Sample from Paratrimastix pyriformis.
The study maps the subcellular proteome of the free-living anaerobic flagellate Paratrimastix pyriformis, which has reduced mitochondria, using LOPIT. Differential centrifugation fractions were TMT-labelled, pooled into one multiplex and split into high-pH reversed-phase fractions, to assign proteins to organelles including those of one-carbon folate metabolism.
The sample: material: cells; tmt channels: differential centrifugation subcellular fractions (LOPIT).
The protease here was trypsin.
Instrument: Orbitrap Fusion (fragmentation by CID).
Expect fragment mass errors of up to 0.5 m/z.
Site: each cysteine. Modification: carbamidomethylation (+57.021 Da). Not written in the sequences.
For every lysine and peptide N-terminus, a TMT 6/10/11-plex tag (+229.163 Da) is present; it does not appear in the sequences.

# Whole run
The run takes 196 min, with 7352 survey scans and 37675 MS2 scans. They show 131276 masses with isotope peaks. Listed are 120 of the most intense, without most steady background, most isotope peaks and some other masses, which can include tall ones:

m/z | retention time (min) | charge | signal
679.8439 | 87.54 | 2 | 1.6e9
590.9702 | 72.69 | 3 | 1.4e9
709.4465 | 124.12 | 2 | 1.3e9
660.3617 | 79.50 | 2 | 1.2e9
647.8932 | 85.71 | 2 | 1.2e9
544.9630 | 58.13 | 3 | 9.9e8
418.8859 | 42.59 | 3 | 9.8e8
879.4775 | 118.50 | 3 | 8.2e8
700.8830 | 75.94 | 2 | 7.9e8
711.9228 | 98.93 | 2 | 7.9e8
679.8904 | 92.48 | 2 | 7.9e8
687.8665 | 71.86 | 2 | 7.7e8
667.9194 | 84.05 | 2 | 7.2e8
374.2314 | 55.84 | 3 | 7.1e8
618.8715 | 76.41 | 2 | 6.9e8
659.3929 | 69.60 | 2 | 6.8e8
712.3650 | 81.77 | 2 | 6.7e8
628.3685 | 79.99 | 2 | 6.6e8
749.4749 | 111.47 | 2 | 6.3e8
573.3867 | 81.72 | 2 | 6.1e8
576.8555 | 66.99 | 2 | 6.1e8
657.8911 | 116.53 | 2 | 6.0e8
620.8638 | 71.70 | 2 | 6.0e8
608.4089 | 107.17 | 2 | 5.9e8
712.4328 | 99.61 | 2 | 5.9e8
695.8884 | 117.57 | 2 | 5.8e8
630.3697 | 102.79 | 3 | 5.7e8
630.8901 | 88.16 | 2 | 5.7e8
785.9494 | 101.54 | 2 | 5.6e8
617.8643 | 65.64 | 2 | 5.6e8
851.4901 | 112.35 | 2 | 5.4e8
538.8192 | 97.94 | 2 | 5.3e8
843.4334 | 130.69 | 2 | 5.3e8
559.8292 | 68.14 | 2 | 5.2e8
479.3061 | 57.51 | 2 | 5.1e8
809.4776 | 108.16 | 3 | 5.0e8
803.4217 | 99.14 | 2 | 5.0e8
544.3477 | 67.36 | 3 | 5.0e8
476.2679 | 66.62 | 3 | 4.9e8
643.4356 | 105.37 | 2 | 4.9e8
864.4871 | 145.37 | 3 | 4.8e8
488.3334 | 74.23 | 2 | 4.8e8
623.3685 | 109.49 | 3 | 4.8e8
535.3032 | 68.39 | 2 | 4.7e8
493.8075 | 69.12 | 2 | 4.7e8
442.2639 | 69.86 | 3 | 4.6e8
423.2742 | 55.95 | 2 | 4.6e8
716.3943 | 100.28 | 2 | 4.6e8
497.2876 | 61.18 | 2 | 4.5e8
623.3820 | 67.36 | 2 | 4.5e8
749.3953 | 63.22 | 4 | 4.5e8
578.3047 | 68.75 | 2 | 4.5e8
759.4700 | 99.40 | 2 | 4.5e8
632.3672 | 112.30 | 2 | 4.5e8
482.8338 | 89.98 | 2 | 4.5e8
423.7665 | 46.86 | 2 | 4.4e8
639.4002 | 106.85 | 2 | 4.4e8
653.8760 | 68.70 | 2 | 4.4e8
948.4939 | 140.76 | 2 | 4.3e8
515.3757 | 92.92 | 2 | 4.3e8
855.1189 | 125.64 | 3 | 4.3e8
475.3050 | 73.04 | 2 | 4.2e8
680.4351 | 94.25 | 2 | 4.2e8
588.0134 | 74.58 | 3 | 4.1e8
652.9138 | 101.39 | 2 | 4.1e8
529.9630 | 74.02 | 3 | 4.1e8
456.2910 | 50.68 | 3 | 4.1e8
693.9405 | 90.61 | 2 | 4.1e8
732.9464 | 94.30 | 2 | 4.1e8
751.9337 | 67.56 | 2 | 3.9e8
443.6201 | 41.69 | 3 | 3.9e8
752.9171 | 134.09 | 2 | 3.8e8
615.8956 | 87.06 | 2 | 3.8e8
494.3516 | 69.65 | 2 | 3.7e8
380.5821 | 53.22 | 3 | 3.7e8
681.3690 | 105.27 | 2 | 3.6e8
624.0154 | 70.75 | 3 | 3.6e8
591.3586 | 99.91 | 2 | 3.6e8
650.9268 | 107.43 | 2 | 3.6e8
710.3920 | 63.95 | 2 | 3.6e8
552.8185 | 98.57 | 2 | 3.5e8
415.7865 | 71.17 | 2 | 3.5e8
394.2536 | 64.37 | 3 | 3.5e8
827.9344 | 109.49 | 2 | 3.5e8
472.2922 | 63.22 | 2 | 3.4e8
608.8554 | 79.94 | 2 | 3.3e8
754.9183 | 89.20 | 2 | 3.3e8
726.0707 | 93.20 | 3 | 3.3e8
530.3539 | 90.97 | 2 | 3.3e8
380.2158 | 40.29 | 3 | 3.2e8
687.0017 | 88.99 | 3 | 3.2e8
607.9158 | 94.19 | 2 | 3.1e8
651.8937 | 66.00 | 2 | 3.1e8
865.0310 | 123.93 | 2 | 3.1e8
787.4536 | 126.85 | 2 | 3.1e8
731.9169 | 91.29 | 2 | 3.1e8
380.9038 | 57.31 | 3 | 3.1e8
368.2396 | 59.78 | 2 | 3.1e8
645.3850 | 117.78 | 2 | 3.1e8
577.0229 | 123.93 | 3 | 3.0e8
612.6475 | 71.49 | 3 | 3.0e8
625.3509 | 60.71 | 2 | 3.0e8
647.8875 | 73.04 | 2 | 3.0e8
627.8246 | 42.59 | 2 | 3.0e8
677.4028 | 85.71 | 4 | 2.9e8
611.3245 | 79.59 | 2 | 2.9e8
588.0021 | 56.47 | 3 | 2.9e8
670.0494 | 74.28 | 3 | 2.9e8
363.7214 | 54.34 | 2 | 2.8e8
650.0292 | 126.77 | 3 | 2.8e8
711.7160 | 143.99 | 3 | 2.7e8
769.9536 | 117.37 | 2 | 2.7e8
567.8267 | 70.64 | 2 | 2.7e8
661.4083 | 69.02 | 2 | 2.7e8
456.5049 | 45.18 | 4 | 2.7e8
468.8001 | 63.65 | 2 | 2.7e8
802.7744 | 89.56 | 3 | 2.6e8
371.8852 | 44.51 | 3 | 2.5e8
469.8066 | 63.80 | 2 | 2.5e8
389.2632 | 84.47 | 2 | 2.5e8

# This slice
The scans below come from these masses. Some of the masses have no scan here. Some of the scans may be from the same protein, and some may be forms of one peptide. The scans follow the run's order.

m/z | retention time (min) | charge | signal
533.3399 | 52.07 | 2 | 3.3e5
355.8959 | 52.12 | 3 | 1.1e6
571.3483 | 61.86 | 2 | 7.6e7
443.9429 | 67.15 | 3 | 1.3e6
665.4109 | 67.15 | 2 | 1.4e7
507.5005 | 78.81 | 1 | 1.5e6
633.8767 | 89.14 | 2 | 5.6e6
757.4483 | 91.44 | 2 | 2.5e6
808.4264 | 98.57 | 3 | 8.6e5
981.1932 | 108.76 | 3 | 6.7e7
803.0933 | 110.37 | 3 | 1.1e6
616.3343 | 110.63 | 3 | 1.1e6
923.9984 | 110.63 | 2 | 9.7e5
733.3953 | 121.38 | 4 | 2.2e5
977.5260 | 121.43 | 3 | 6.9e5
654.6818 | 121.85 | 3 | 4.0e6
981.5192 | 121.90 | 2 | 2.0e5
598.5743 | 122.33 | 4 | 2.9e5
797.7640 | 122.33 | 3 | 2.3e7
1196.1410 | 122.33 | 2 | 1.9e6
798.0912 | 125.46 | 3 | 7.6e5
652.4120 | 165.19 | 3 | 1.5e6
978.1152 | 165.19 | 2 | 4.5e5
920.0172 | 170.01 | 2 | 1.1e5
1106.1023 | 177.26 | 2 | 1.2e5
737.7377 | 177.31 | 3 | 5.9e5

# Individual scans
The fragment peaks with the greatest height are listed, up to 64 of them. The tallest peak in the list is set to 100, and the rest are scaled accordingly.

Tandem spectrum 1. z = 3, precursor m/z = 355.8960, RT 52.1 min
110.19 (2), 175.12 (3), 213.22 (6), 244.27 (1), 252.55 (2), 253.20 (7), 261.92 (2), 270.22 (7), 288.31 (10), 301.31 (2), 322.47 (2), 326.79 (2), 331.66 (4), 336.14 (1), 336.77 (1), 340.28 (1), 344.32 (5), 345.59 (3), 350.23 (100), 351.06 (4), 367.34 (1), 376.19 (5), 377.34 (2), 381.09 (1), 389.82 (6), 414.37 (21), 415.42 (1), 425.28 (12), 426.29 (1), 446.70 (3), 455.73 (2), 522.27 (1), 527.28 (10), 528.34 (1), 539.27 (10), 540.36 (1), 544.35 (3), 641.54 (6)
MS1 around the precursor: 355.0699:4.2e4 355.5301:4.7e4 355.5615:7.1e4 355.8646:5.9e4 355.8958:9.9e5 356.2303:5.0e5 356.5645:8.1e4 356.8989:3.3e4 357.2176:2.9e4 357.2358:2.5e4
Peaks accounted for: {"precursor-H2O(3+)": 350.23, "b2": 414.37, "y3": 425.28, "y4": 539.27, "y2": 288.31, "b3": 527.28, "b5(2+)": 389.82, "b4": 641.54, "y3(2+)": 213.22, "y1": 175.12, "Imm-H": 110.19, "b2+i": 415.42, "b3+i": 528.34, "y4+i": 540.36, "y3+i": 426.29}
Proposed sequence: ALINHIR, 99%

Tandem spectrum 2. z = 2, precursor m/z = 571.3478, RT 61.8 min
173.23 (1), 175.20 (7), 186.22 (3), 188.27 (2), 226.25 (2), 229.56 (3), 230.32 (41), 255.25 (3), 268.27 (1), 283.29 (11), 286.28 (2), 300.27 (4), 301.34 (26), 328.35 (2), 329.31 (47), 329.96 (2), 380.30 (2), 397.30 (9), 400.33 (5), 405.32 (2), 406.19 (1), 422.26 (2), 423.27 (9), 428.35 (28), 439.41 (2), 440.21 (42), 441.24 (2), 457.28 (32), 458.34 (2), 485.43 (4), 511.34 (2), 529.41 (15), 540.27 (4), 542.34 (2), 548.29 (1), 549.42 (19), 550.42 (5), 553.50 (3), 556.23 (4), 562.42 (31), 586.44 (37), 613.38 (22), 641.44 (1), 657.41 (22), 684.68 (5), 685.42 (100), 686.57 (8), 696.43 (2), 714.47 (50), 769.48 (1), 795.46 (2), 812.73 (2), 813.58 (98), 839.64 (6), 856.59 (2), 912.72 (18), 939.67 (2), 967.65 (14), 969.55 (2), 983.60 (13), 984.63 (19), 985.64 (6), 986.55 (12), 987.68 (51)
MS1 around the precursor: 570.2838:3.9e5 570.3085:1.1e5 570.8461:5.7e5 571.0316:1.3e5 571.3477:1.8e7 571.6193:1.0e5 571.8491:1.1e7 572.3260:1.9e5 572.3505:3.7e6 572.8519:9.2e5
Peaks accounted for: {"b5": 685.42, "y8": 813.58, "y7": 714.47, "b1": 329.31, "b4": 586.44, "y4": 457.28, "precursor-H2O(2+)": 562.42, "b2": 428.35, "a1": 301.34, "y6": 613.38, "b3": 529.41, "b8": 967.65, "b5+i": 686.57, "y1": 175.20, "b7": 839.64, "a2": 400.33, "y5": 556.23, "a8": 939.67, "b3-H2O": 511.34, "y4+i": 458.34}
Proposed sequence: VVTGVPGQR, 99%

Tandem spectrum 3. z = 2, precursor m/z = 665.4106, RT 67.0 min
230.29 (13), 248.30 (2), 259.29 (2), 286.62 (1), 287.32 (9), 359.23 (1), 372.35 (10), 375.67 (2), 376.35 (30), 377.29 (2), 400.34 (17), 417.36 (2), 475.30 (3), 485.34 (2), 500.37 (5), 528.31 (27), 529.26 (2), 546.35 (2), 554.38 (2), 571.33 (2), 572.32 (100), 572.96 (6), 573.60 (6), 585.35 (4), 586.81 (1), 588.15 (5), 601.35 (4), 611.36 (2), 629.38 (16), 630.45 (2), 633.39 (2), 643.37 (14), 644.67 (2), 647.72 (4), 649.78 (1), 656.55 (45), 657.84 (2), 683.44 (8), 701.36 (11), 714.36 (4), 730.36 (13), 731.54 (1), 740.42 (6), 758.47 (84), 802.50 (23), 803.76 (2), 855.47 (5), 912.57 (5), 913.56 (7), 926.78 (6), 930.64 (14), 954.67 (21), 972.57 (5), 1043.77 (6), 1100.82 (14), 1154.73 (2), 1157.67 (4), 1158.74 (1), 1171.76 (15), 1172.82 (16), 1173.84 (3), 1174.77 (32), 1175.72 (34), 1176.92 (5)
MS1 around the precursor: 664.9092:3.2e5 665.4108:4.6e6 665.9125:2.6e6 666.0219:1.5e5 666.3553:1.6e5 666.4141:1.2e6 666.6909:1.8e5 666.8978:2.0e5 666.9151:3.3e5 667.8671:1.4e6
Peaks accounted for: {"y3": 572.32, "b5": 758.47, "precursor-H2O(2+)": 656.55, "y1": 376.35, "b3": 528.31, "y5": 802.50, "b7": 954.67, "b2": 400.34, "b4": 629.38, "y6": 930.64, "y4": 701.36, "a2": 372.35, "b1": 287.32, "y4-H2O": 683.44, "y6-NH3": 913.56, "b5-H2O": 740.42, "y7": 1043.77, "a3": 500.37, "b6": 855.47, "y6-H2O": 912.57, "a4": 601.35, "y2": 475.30, "b4-H2O": 611.36, "b3+i": 529.26, "y1+i": 377.29, "b4+i": 630.45}
Proposed sequence: GLQTEPVK, 99%

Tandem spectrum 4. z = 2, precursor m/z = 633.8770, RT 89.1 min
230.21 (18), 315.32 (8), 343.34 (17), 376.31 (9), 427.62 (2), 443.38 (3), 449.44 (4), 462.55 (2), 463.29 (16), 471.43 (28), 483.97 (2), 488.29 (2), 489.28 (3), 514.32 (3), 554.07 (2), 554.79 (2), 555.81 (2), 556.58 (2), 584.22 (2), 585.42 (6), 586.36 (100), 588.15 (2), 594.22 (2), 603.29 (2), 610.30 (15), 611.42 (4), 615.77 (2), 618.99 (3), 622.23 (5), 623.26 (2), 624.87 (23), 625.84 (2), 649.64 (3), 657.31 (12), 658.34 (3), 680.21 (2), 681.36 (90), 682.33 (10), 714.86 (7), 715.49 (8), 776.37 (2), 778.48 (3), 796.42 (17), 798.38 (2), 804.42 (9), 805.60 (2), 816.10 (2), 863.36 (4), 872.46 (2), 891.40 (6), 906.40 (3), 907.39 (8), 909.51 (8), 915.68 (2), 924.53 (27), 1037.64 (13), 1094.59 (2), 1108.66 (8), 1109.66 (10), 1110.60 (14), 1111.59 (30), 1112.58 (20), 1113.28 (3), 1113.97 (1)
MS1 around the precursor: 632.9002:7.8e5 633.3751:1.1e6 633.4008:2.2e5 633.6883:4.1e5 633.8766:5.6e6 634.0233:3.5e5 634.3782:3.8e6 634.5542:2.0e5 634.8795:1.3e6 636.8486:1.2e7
Peaks accounted for: {"b3": 586.36, "y4": 681.36, "b2": 471.43, "y6": 924.53, "precursor-H2O(2+)": 624.87, "b1": 343.34, "y5": 796.42, "y2": 463.29, "y3": 610.30, "b4": 657.31, "y4+i": 682.33, "y1": 376.31, "b5": 804.42, "a1": 315.32, "y6-NH3": 907.39, "b6": 891.40, "y3+i": 611.42, "b4+i": 658.34, "y6-H2O": 906.40, "a2": 443.38, "y5-H2O": 778.48, "b5+i": 805.60}
Proposed sequence: LQDAFSK, 99%

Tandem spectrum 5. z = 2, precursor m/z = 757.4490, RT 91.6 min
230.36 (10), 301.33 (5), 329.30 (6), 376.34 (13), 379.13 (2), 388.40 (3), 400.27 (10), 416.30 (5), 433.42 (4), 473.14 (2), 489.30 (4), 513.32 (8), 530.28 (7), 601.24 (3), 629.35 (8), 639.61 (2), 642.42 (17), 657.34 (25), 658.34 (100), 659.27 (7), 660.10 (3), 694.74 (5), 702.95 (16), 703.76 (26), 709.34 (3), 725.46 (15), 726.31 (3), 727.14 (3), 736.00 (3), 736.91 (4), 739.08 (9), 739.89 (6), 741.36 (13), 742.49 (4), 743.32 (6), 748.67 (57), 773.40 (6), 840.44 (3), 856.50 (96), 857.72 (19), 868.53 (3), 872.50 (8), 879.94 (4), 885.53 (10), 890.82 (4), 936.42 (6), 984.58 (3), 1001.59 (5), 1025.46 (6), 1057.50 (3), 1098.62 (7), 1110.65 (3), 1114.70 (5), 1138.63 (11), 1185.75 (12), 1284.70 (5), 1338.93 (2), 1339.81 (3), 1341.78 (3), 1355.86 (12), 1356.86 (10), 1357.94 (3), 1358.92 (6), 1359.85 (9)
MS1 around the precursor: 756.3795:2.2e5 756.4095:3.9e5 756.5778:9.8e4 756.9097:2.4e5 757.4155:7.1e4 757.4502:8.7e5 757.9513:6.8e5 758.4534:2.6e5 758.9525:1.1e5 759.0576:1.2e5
Peaks accounted for: {"y4": 658.34, "b6": 856.50, "precursor-H2O(2+)": 748.67, "b4": 642.42, "b5": 741.36, "y1": 376.34, "y9": 1185.75, "b9": 1138.63, "b2": 400.27, "y6": 872.50, "b3": 513.32, "y4+i": 659.27, "b1": 329.30, "y5": 773.40, "y7": 1001.59, "a1": 301.33, "y2-NH3": 416.30, "y8": 1114.70, "y2": 433.42, "b5+i": 742.49, "y7-NH3": 984.58, "a9": 1110.65}
Proposed sequence: VALEVDPQGK, 90% or WNVNNPAIK, 5%

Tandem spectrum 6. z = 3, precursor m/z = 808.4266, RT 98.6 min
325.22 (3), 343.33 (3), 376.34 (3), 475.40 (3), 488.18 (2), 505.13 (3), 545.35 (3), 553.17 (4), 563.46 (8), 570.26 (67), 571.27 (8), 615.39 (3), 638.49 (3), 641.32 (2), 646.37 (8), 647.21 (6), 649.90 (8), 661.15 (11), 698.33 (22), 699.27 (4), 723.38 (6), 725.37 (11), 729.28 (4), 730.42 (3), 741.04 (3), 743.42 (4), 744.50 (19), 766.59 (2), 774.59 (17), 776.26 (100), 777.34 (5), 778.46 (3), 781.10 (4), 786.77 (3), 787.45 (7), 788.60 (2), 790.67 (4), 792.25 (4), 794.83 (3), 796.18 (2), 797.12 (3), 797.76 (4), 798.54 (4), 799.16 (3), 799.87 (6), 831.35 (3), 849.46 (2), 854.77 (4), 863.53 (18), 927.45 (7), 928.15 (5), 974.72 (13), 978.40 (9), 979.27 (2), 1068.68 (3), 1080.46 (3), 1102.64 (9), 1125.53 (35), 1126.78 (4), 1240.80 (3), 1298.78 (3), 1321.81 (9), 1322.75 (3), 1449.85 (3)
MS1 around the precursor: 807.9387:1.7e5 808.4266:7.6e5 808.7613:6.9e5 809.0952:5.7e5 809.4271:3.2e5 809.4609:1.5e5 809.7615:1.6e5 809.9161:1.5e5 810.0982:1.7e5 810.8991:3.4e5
Peaks accounted for: {"y5": 570.26, "b8": 1125.53, "y6": 698.33, "b13(2+)": 863.53, "b5": 774.59, "y8": 974.72, "b10(2+)": 661.15, "b11(2+)": 725.37, "y9": 1102.64, "b10": 1321.81, "b7": 978.40, "y11(2+)": 649.90, "y5+i": 571.27, "b4": 646.37, "b14(2+)": 927.45, "y12(2+)": 723.38, "y6+i": 699.27, "b6": 831.35, "b3": 545.35, "b11": 1449.85, "b10+i": 1322.75, "y11": 1298.78, "y13(2+)": 797.12, "b1": 343.33, "b17(2+)": 1068.68, "b7+i": 979.27}
Proposed sequence: ITTTQGM[+15.9949]M[+15.9949]PVQYIQPGQIR, 99%

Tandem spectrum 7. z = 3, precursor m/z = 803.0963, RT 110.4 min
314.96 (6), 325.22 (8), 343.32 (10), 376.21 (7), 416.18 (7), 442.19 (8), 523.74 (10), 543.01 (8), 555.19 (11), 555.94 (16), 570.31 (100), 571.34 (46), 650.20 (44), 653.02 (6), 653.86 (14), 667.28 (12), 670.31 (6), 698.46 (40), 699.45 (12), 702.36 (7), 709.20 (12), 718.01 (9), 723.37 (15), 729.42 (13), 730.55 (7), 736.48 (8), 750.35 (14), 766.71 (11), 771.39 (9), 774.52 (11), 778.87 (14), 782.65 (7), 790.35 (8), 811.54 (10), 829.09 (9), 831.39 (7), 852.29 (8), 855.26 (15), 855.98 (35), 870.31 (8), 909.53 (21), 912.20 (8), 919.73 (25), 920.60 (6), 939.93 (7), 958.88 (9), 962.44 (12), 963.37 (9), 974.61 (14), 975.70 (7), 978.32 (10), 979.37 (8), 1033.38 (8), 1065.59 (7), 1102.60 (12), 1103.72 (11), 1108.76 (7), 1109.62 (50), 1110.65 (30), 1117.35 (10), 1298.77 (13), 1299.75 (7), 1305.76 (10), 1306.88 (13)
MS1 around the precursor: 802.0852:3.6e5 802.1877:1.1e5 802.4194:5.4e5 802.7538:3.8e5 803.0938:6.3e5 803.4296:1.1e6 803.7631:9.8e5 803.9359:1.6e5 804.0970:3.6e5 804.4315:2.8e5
Compared with scan 6, this peptide measures about 15.99 Da lighter. The peaks in common include that scan's b6, y5, y6, y8, y9, y11, y11(2+) and y12(2+). Moved by the same mass, divided by the ion's charge: that scan's b7 to 962.44, b8 to 1109.62, b10 to 1305.76, b14(2+) to 919.73.
Peaks accounted for: {"y5": 570.31, "b8": 1109.62, "y5+i": 571.34, "y11(2+)": 650.20, "y6": 698.46, "b8+i": 1110.65, "b14(2+)": 919.73, "y12(2+)": 723.37, "y8": 974.61, "y11": 1298.77, "y9": 1102.60, "y6+i": 699.45, "b7": 962.44, "b5": 774.52, "y7": 811.54, "b10": 1305.76, "b1": 343.32, "b18(2+)": 1117.35, "b7+i": 963.37, "y18(2+)": 1033.38, "b6": 831.39, "y8+i": 975.70, "y11+i": 1299.75}
Proposed sequence: ITTTQGMM[+15.9949]PVQYIQPGQIR, 95%

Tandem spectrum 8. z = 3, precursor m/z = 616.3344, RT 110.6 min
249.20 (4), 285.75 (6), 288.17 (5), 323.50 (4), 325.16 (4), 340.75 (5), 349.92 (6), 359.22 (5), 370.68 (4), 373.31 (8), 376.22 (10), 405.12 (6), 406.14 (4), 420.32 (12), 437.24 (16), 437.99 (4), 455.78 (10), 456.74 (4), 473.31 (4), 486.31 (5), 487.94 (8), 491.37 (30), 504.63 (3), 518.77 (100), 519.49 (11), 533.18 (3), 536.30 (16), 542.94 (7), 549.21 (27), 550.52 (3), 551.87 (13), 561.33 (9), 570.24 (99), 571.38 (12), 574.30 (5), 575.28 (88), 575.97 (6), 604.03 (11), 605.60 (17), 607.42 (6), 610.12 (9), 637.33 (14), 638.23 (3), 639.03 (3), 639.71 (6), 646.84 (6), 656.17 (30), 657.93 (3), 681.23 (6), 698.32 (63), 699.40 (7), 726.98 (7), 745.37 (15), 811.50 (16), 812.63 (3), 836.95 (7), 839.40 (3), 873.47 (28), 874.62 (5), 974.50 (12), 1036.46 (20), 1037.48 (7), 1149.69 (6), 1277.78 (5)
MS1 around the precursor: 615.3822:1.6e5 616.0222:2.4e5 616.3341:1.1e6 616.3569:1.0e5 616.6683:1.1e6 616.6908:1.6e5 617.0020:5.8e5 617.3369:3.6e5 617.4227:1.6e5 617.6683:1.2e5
Against scan 7, this peptide measures about 560.29 Da lighter. Shared peaks include that scan's y5, y6, y7 and y8. Shifted by that mass, divided by the ion's charge: scan 7's b8 to 549.21 (b3 here), b10 to 745.37 (b5 here), b18(2+) to 836.95 (b13(2+) here).
Peaks accounted for: {"b7(2+)": 518.77, "y5": 570.24, "b8(2+)": 575.28, "y6": 698.32, "b6": 873.47, "b3": 549.21, "b7": 1036.46, "y7": 811.50, "b6(2+)": 437.24, "b5": 745.37, "y9(2+)": 551.87, "y8": 974.50, "y5+i": 571.38, "b5(2+)": 373.31, "y8(2+)": 487.94, "y6+i": 699.40, "b13(2+)": 836.95, "b7+i": 1037.48, "y5(2+)": 285.75, "b8": 1149.69, "b6+i": 874.62, "y2": 288.17, "y4": 473.31, "y7+i": 812.63}
Proposed sequence: GMMPVQYIQPGQIR, 99%

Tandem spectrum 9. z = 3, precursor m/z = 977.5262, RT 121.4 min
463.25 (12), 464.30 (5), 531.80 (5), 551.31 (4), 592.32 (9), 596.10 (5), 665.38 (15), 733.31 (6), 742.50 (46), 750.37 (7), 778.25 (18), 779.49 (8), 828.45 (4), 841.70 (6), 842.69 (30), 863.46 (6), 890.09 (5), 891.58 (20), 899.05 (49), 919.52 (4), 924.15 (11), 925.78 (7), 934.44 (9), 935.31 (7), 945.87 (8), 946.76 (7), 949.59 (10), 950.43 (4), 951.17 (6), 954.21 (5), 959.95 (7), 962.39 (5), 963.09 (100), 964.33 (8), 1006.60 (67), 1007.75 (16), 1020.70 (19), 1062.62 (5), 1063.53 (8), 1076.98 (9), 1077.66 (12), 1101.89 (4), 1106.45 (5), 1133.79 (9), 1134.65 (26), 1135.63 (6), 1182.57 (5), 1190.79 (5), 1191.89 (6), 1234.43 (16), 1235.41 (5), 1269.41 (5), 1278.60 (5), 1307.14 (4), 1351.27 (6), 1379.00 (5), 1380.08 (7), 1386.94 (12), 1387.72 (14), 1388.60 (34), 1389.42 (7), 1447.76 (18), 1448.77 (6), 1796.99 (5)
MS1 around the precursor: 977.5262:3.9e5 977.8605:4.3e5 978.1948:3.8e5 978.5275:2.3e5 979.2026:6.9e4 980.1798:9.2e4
Peaks accounted for: {"y13(2+)": 963.09, "b7": 1006.60, "y11(2+)": 899.05, "y8(2+)": 742.50, "b9": 1134.65, "b6": 891.58, "y14(2+)": 1020.70, "b12": 1447.76, "b7+i": 1007.75, "y18(2+)": 1234.43, "b4": 665.38, "y2": 463.25, "y4": 949.59, "y15(2+)": 1076.98, "y16(2+)": 1133.79, "y3": 592.32, "y12(2+)": 934.44, "b8": 1063.53, "b9+i": 1135.63, "b12+i": 1448.77, "y11-H2O(2+)": 890.09, "y11": 1796.99, "y13-H2O(2+)": 954.21, "b2": 464.30, "y17(2+)": 1190.79, "y5": 1062.62, "y4+i": 950.43, "b3": 551.31}
Proposed sequence: SFSNLIDGAPTDYEEIKESK, 99%

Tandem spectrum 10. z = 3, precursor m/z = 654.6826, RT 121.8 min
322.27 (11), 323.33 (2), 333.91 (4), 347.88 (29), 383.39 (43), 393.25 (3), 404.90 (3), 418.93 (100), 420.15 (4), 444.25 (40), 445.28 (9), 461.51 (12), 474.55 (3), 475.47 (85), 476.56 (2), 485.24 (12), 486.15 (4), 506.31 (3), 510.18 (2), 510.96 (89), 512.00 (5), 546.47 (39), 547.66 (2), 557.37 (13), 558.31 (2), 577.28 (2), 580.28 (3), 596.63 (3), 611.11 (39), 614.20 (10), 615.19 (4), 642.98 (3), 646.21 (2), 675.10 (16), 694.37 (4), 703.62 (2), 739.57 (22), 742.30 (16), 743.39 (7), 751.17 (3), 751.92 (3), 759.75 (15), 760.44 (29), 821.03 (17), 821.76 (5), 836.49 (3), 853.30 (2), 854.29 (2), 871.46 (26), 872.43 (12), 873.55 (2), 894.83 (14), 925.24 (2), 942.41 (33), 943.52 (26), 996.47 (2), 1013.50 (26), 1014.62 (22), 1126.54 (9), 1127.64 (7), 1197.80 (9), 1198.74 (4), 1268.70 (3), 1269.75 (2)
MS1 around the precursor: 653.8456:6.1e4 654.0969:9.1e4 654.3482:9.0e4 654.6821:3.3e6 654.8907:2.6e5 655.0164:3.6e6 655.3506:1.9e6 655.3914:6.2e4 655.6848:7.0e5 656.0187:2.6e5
Peaks accounted for: {"b6(2+)": 418.93, "b8(2+)": 510.96, "b7(2+)": 475.47, "b5(2+)": 383.39, "b2": 444.25, "b9(2+)": 546.47, "b10(2+)": 611.11, "y7": 942.41, "b4(2+)": 347.88, "y8": 1013.50, "y6": 871.46, "b12(2+)": 739.57, "b13(2+)": 821.03, "y5": 742.30, "b11(2+)": 675.10, "y13(2+)": 759.75, "b14(2+)": 894.83, "b3": 557.37, "y6+i": 872.43, "y3": 485.24, "y2": 322.27, "y4": 614.20, "y9": 1126.54, "b2+i": 445.28, "y9+i": 1127.64, "y5+i": 743.39, "y4+i": 615.19, "b4": 694.37, "y3+i": 486.15, "b6": 836.49, "y11": 1268.70, "b3+i": 558.31, "y11+i": 1269.75, "y8-NH3": 996.47, "y6-H2O": 853.30}
Proposed sequence: VDIHAALAAEQEYFR, 99%

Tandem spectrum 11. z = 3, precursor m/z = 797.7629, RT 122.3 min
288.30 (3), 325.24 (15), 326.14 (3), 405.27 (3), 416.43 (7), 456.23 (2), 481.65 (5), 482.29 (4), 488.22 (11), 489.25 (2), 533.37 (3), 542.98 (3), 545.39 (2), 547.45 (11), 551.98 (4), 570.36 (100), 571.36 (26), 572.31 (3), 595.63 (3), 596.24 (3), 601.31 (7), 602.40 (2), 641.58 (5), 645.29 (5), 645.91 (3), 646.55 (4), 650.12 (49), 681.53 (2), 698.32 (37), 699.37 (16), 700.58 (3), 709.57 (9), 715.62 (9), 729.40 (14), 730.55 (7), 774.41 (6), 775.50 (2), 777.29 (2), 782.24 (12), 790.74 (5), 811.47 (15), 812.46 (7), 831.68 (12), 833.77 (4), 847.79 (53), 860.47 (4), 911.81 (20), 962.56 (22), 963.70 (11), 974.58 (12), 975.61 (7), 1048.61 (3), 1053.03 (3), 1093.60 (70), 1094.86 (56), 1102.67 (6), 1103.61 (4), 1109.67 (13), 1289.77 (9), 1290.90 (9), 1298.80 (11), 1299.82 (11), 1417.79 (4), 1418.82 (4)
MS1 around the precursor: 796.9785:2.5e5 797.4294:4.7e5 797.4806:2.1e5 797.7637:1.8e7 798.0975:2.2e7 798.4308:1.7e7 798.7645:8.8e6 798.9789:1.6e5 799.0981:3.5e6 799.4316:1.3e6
Against scan 7, this peptide measures about 16.00 Da lighter. Recurring here: that scan's b7, y5, y6, y7, y8, y9, y11 and y11(2+). Moved by the same mass, divided by the ion's charge: that scan's b8 to 1093.60, b10 to 1289.77, b14(2+) to 911.81, y12(2+) to 715.62.
Peaks accounted for: {"y5": 570.36, "b8": 1093.60, "b13(2+)": 847.79, "y11(2+)": 650.12, "y6": 698.32, "y5+i": 571.36, "b7": 962.56, "b14(2+)": 911.81, "y6+i": 699.37, "y7": 811.47, "b6": 831.68, "y8": 974.58, "b8(2+)": 547.45, "y11+i": 1299.82, "b7+i": 963.70, "y11": 1298.80, "b11(2+)": 709.57, "y12(2+)": 715.62, "b10": 1289.77, "y7+i": 812.46, "y10(2+)": 601.31, "y8+i": 975.61, "b5": 774.41, "y9": 1102.67, "b10(2+)": 645.29, "y9(2+)": 551.98, "y9+i": 1103.61, "b11+i": 1418.82, "b11": 1417.79, "b4": 646.55, "y2": 288.30, "b5+i": 775.50, "b3": 545.39}
Proposed sequence: ITTTQGMMPVQYIQPGQIR, 99%

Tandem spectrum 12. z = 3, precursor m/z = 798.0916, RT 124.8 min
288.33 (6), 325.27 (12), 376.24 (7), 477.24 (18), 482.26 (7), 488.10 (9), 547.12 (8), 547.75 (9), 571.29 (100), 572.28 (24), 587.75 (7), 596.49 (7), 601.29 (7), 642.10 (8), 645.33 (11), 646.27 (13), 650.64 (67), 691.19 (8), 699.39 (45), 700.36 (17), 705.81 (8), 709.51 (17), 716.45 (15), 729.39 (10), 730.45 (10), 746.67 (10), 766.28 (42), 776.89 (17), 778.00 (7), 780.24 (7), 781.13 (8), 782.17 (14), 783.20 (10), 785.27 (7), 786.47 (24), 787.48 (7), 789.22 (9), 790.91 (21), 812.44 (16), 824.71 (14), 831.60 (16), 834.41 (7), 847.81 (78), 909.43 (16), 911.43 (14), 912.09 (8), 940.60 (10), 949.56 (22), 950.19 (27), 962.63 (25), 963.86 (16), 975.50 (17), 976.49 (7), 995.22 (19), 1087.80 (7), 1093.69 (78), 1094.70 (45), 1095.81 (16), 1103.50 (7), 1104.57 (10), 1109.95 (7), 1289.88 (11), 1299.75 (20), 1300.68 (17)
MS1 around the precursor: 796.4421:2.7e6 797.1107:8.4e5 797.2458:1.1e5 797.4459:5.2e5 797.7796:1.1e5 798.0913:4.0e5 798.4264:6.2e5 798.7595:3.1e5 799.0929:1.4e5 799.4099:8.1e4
Compared with scan 11, the neutral mass is about 0.99 Da heavier. Recurring here: scan 11's b7, b8, b10, b10(2+), b11(2+), b13(2+), b14(2+) and y2.
Peaks accounted for: {"y5": 571.29, "b13(2+)": 847.81, "b8": 1093.69, "y11(2+)": 650.64, "y6": 699.39, "b8+i": 1094.70, "b7": 962.63, "y5+i": 572.28, "b12(2+)": 790.91, "y11": 1299.75, "b11(2+)": 709.51, "y8": 975.50, "y11+i": 1300.68, "y6+i": 700.36, "b6": 831.60, "y7": 812.44, "b14(2+)": 911.43, "b4": 646.27, "b10": 1289.88, "b10(2+)": 645.33, "y8+i": 976.49, "b18(2+)": 1109.95, "y9": 1103.50, "y2": 288.33}
Proposed sequence: ITTTQGMMPVQYIQPGQ[+0.9840]IR, 95%

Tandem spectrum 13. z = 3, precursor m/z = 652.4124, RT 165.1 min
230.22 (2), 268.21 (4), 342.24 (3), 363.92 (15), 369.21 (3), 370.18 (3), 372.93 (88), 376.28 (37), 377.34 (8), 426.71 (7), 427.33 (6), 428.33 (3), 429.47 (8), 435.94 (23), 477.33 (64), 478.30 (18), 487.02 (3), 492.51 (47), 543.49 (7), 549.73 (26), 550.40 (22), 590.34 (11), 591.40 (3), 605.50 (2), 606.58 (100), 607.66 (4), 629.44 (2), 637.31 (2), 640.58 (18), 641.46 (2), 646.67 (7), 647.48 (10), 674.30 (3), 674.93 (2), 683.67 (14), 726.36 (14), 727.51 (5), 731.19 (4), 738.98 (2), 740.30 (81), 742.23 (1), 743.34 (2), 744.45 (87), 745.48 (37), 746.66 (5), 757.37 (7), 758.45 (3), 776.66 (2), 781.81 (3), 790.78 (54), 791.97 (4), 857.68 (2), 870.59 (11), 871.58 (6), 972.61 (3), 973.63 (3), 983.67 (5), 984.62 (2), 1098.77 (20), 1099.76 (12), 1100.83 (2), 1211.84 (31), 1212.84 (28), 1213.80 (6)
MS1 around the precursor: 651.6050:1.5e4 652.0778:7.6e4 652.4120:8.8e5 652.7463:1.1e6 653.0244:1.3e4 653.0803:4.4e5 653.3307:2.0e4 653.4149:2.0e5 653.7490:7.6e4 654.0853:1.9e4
Peaks accounted for: {"b9(2+)": 606.58, "y5(2+)": 372.93, "y5": 744.45, "b12(2+)": 740.30, "y2": 477.33, "b13(2+)": 790.78, "b7(2+)": 492.51, "y5+i": 745.48, "y1": 376.28, "b9": 1211.84, "b9+i": 1212.84, "b8(2+)": 549.73, "b6(2+)": 435.94, "b8": 1098.77, "y2+i": 478.30, "b11(2+)": 683.67, "b8+i": 1099.76, "b6": 870.59, "y3": 590.34, "y4": 647.48, "y6(2+)": 429.47, "y1+i": 377.34, "b5": 757.37, "b6+i": 871.58, "b7": 983.67, "y7(2+)": 487.02, "b2": 428.33, "y7": 972.61, "y3+i": 591.40, "b5+i": 758.45, "y6": 857.68, "y4-H2O": 629.44, "b7+i": 984.62}
Proposed sequence: VVDLTLIDLPGLTK, 99%

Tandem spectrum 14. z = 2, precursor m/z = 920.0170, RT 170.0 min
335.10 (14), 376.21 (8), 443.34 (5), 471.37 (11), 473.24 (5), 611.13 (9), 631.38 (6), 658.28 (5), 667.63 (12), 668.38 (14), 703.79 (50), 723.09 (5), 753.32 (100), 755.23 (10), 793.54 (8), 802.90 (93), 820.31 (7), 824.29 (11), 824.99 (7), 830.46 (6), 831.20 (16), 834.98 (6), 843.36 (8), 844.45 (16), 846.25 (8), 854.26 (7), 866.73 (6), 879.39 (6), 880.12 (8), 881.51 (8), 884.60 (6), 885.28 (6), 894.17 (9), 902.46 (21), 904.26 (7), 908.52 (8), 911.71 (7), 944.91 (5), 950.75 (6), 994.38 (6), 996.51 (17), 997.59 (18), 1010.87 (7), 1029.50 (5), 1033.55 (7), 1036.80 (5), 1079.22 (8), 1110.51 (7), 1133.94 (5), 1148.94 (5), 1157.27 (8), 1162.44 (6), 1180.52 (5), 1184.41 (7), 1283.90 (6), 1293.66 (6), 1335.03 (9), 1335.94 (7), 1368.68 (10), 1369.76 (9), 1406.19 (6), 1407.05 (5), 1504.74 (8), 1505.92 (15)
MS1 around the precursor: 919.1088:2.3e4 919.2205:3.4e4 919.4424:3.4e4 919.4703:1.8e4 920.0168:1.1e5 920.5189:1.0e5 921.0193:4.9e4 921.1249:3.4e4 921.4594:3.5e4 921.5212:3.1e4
Peaks accounted for: {"b8": 996.51, "y3": 335.10, "b3": 471.37, "y13": 1368.68, "y13+i": 1369.76, "b13": 1504.74, "y8": 843.36, "a3": 443.34}
Proposed sequence: AGIPSLDLPQIAVVGC, 80%

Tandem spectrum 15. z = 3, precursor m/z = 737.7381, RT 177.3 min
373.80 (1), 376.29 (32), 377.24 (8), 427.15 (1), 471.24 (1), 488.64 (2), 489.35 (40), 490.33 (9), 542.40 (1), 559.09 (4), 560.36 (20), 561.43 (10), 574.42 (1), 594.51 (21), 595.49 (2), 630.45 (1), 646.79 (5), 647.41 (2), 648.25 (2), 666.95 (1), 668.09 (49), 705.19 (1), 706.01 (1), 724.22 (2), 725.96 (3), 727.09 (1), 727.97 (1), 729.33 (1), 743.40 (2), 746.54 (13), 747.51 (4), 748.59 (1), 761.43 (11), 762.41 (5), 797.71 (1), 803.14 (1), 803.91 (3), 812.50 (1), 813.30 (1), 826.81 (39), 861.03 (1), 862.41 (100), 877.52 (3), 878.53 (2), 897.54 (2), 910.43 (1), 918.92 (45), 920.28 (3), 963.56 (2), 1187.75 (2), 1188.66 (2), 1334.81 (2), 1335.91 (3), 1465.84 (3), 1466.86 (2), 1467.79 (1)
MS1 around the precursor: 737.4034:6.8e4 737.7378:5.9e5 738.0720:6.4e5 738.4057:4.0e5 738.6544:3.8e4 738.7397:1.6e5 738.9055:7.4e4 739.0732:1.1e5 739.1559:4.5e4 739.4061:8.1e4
Peaks accounted for: {"b13(2+)": 862.41, "b10(2+)": 668.09, "b14(2+)": 918.92, "y2": 489.35, "b12(2+)": 826.81, "y1": 376.29, "b9(2+)": 594.51, "y3": 560.36, "y4": 746.54, "b5": 761.43, "y2+i": 490.33, "y1+i": 377.24, "b5+i": 762.41, "y4+i": 747.51, "b8(2+)": 559.09, "y5": 877.52, "y10(2+)": 725.96, "b11": 1465.84, "b11+i": 1466.86, "y5+i": 878.53, "b9": 1187.75}
Proposed sequence: SLMSIPEEAFMWAIK, 99%

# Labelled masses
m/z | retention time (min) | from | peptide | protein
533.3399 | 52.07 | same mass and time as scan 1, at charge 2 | ALINHIR | dynamin GTPase (A0ABQ8UNK2)
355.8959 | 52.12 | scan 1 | ALINHIR | dynamin GTPase (A0ABQ8UNK2)
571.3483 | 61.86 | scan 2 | VVTGVPGQR | Saposin B-type domain-containing protein (A0ABQ8UW07)
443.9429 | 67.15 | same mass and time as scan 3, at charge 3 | GLQTEPVK | Saposin B-type domain-containing protein (A0ABQ8UW07)
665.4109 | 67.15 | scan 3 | GLQTEPVK | Saposin B-type domain-containing protein (A0ABQ8UW07)
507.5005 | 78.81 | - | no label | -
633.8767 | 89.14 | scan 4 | LQDAFSK | dynamin GTPase (A0ABQ8UNK2)
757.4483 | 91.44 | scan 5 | VALEVDPQGK | dynamin GTPase (A0ABQ8UNK2)
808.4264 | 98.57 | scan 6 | ITTTQGM[+15.9949]M[+15.9949]PVQYIQPGQIR | Saposin B-type domain-containing protein (A0ABQ8UW07)
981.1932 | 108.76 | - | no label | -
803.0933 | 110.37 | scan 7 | ITTTQGMM[+15.9949]PVQYIQPGQIR | Saposin B-type domain-containing protein (A0ABQ8UW07)
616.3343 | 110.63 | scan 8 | GMMPVQYIQPGQIR | Saposin B-type domain-containing protein (A0ABQ8UW07)
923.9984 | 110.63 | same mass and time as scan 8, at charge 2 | GMMPVQYIQPGQIR | Saposin B-type domain-containing protein (A0ABQ8UW07)
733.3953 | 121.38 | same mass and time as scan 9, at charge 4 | SFSNLIDGAPTDYEEIKESK | dynamin GTPase (A0ABQ8UNK2)
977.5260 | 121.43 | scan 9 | SFSNLIDGAPTDYEEIKESK | dynamin GTPase (A0ABQ8UNK2)
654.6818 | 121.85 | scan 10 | VDIHAALAAEQEYFR | dynamin GTPase (A0ABQ8UNK2)
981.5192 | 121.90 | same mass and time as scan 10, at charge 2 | VDIHAALAAEQEYFR | dynamin GTPase (A0ABQ8UNK2)
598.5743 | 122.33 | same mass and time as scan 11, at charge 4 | ITTTQGMMPVQYIQPGQIR | Saposin B-type domain-containing protein (A0ABQ8UW07)
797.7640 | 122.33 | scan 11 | ITTTQGMMPVQYIQPGQIR | Saposin B-type domain-containing protein (A0ABQ8UW07)
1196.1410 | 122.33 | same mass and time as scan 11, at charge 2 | ITTTQGMMPVQYIQPGQIR | Saposin B-type domain-containing protein (A0ABQ8UW07)
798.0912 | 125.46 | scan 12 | ITTTQGMMPVQYIQPGQ[+0.9840]IR | Saposin B-type domain-containing protein (A0ABQ8UW07)
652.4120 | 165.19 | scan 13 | VVDLTLIDLPGLTK | dynamin GTPase (A0ABQ8UNK2)
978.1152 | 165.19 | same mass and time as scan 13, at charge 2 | VVDLTLIDLPGLTK | dynamin GTPase (A0ABQ8UNK2)
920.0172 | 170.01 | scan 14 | AGIPSLDLPQIAVVGC (uncertain) | dynamin GTPase (A0ABQ8UNK2), if the peptide is right
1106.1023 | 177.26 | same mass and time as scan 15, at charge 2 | SLMSIPEEAFMWAIK | dynamin GTPase (A0ABQ8UNK2)
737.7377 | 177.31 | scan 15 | SLMSIPEEAFMWAIK | dynamin GTPase (A0ABQ8UNK2)

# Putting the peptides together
- Scans 1, 4, 5, 9, 10, 13 and 15: 7 peptides of dynamin GTPase (PAPYR_3413, A0ABQ8UNK2). These scans cover residues 79-85, 194-207, 254-263, 309-323, 347-353, 400-419 and 498-512 of its 834 residues. Scan 14 may belong here too.
- Scans 2, 3, 6, 7, 8, 11 and 12: 4 peptides of Saposin B-type domain-containing protein (PAPYR_2130, A0ABQ8UW07). These scans cover residues 199-206 and 225-252 of its 380 residues.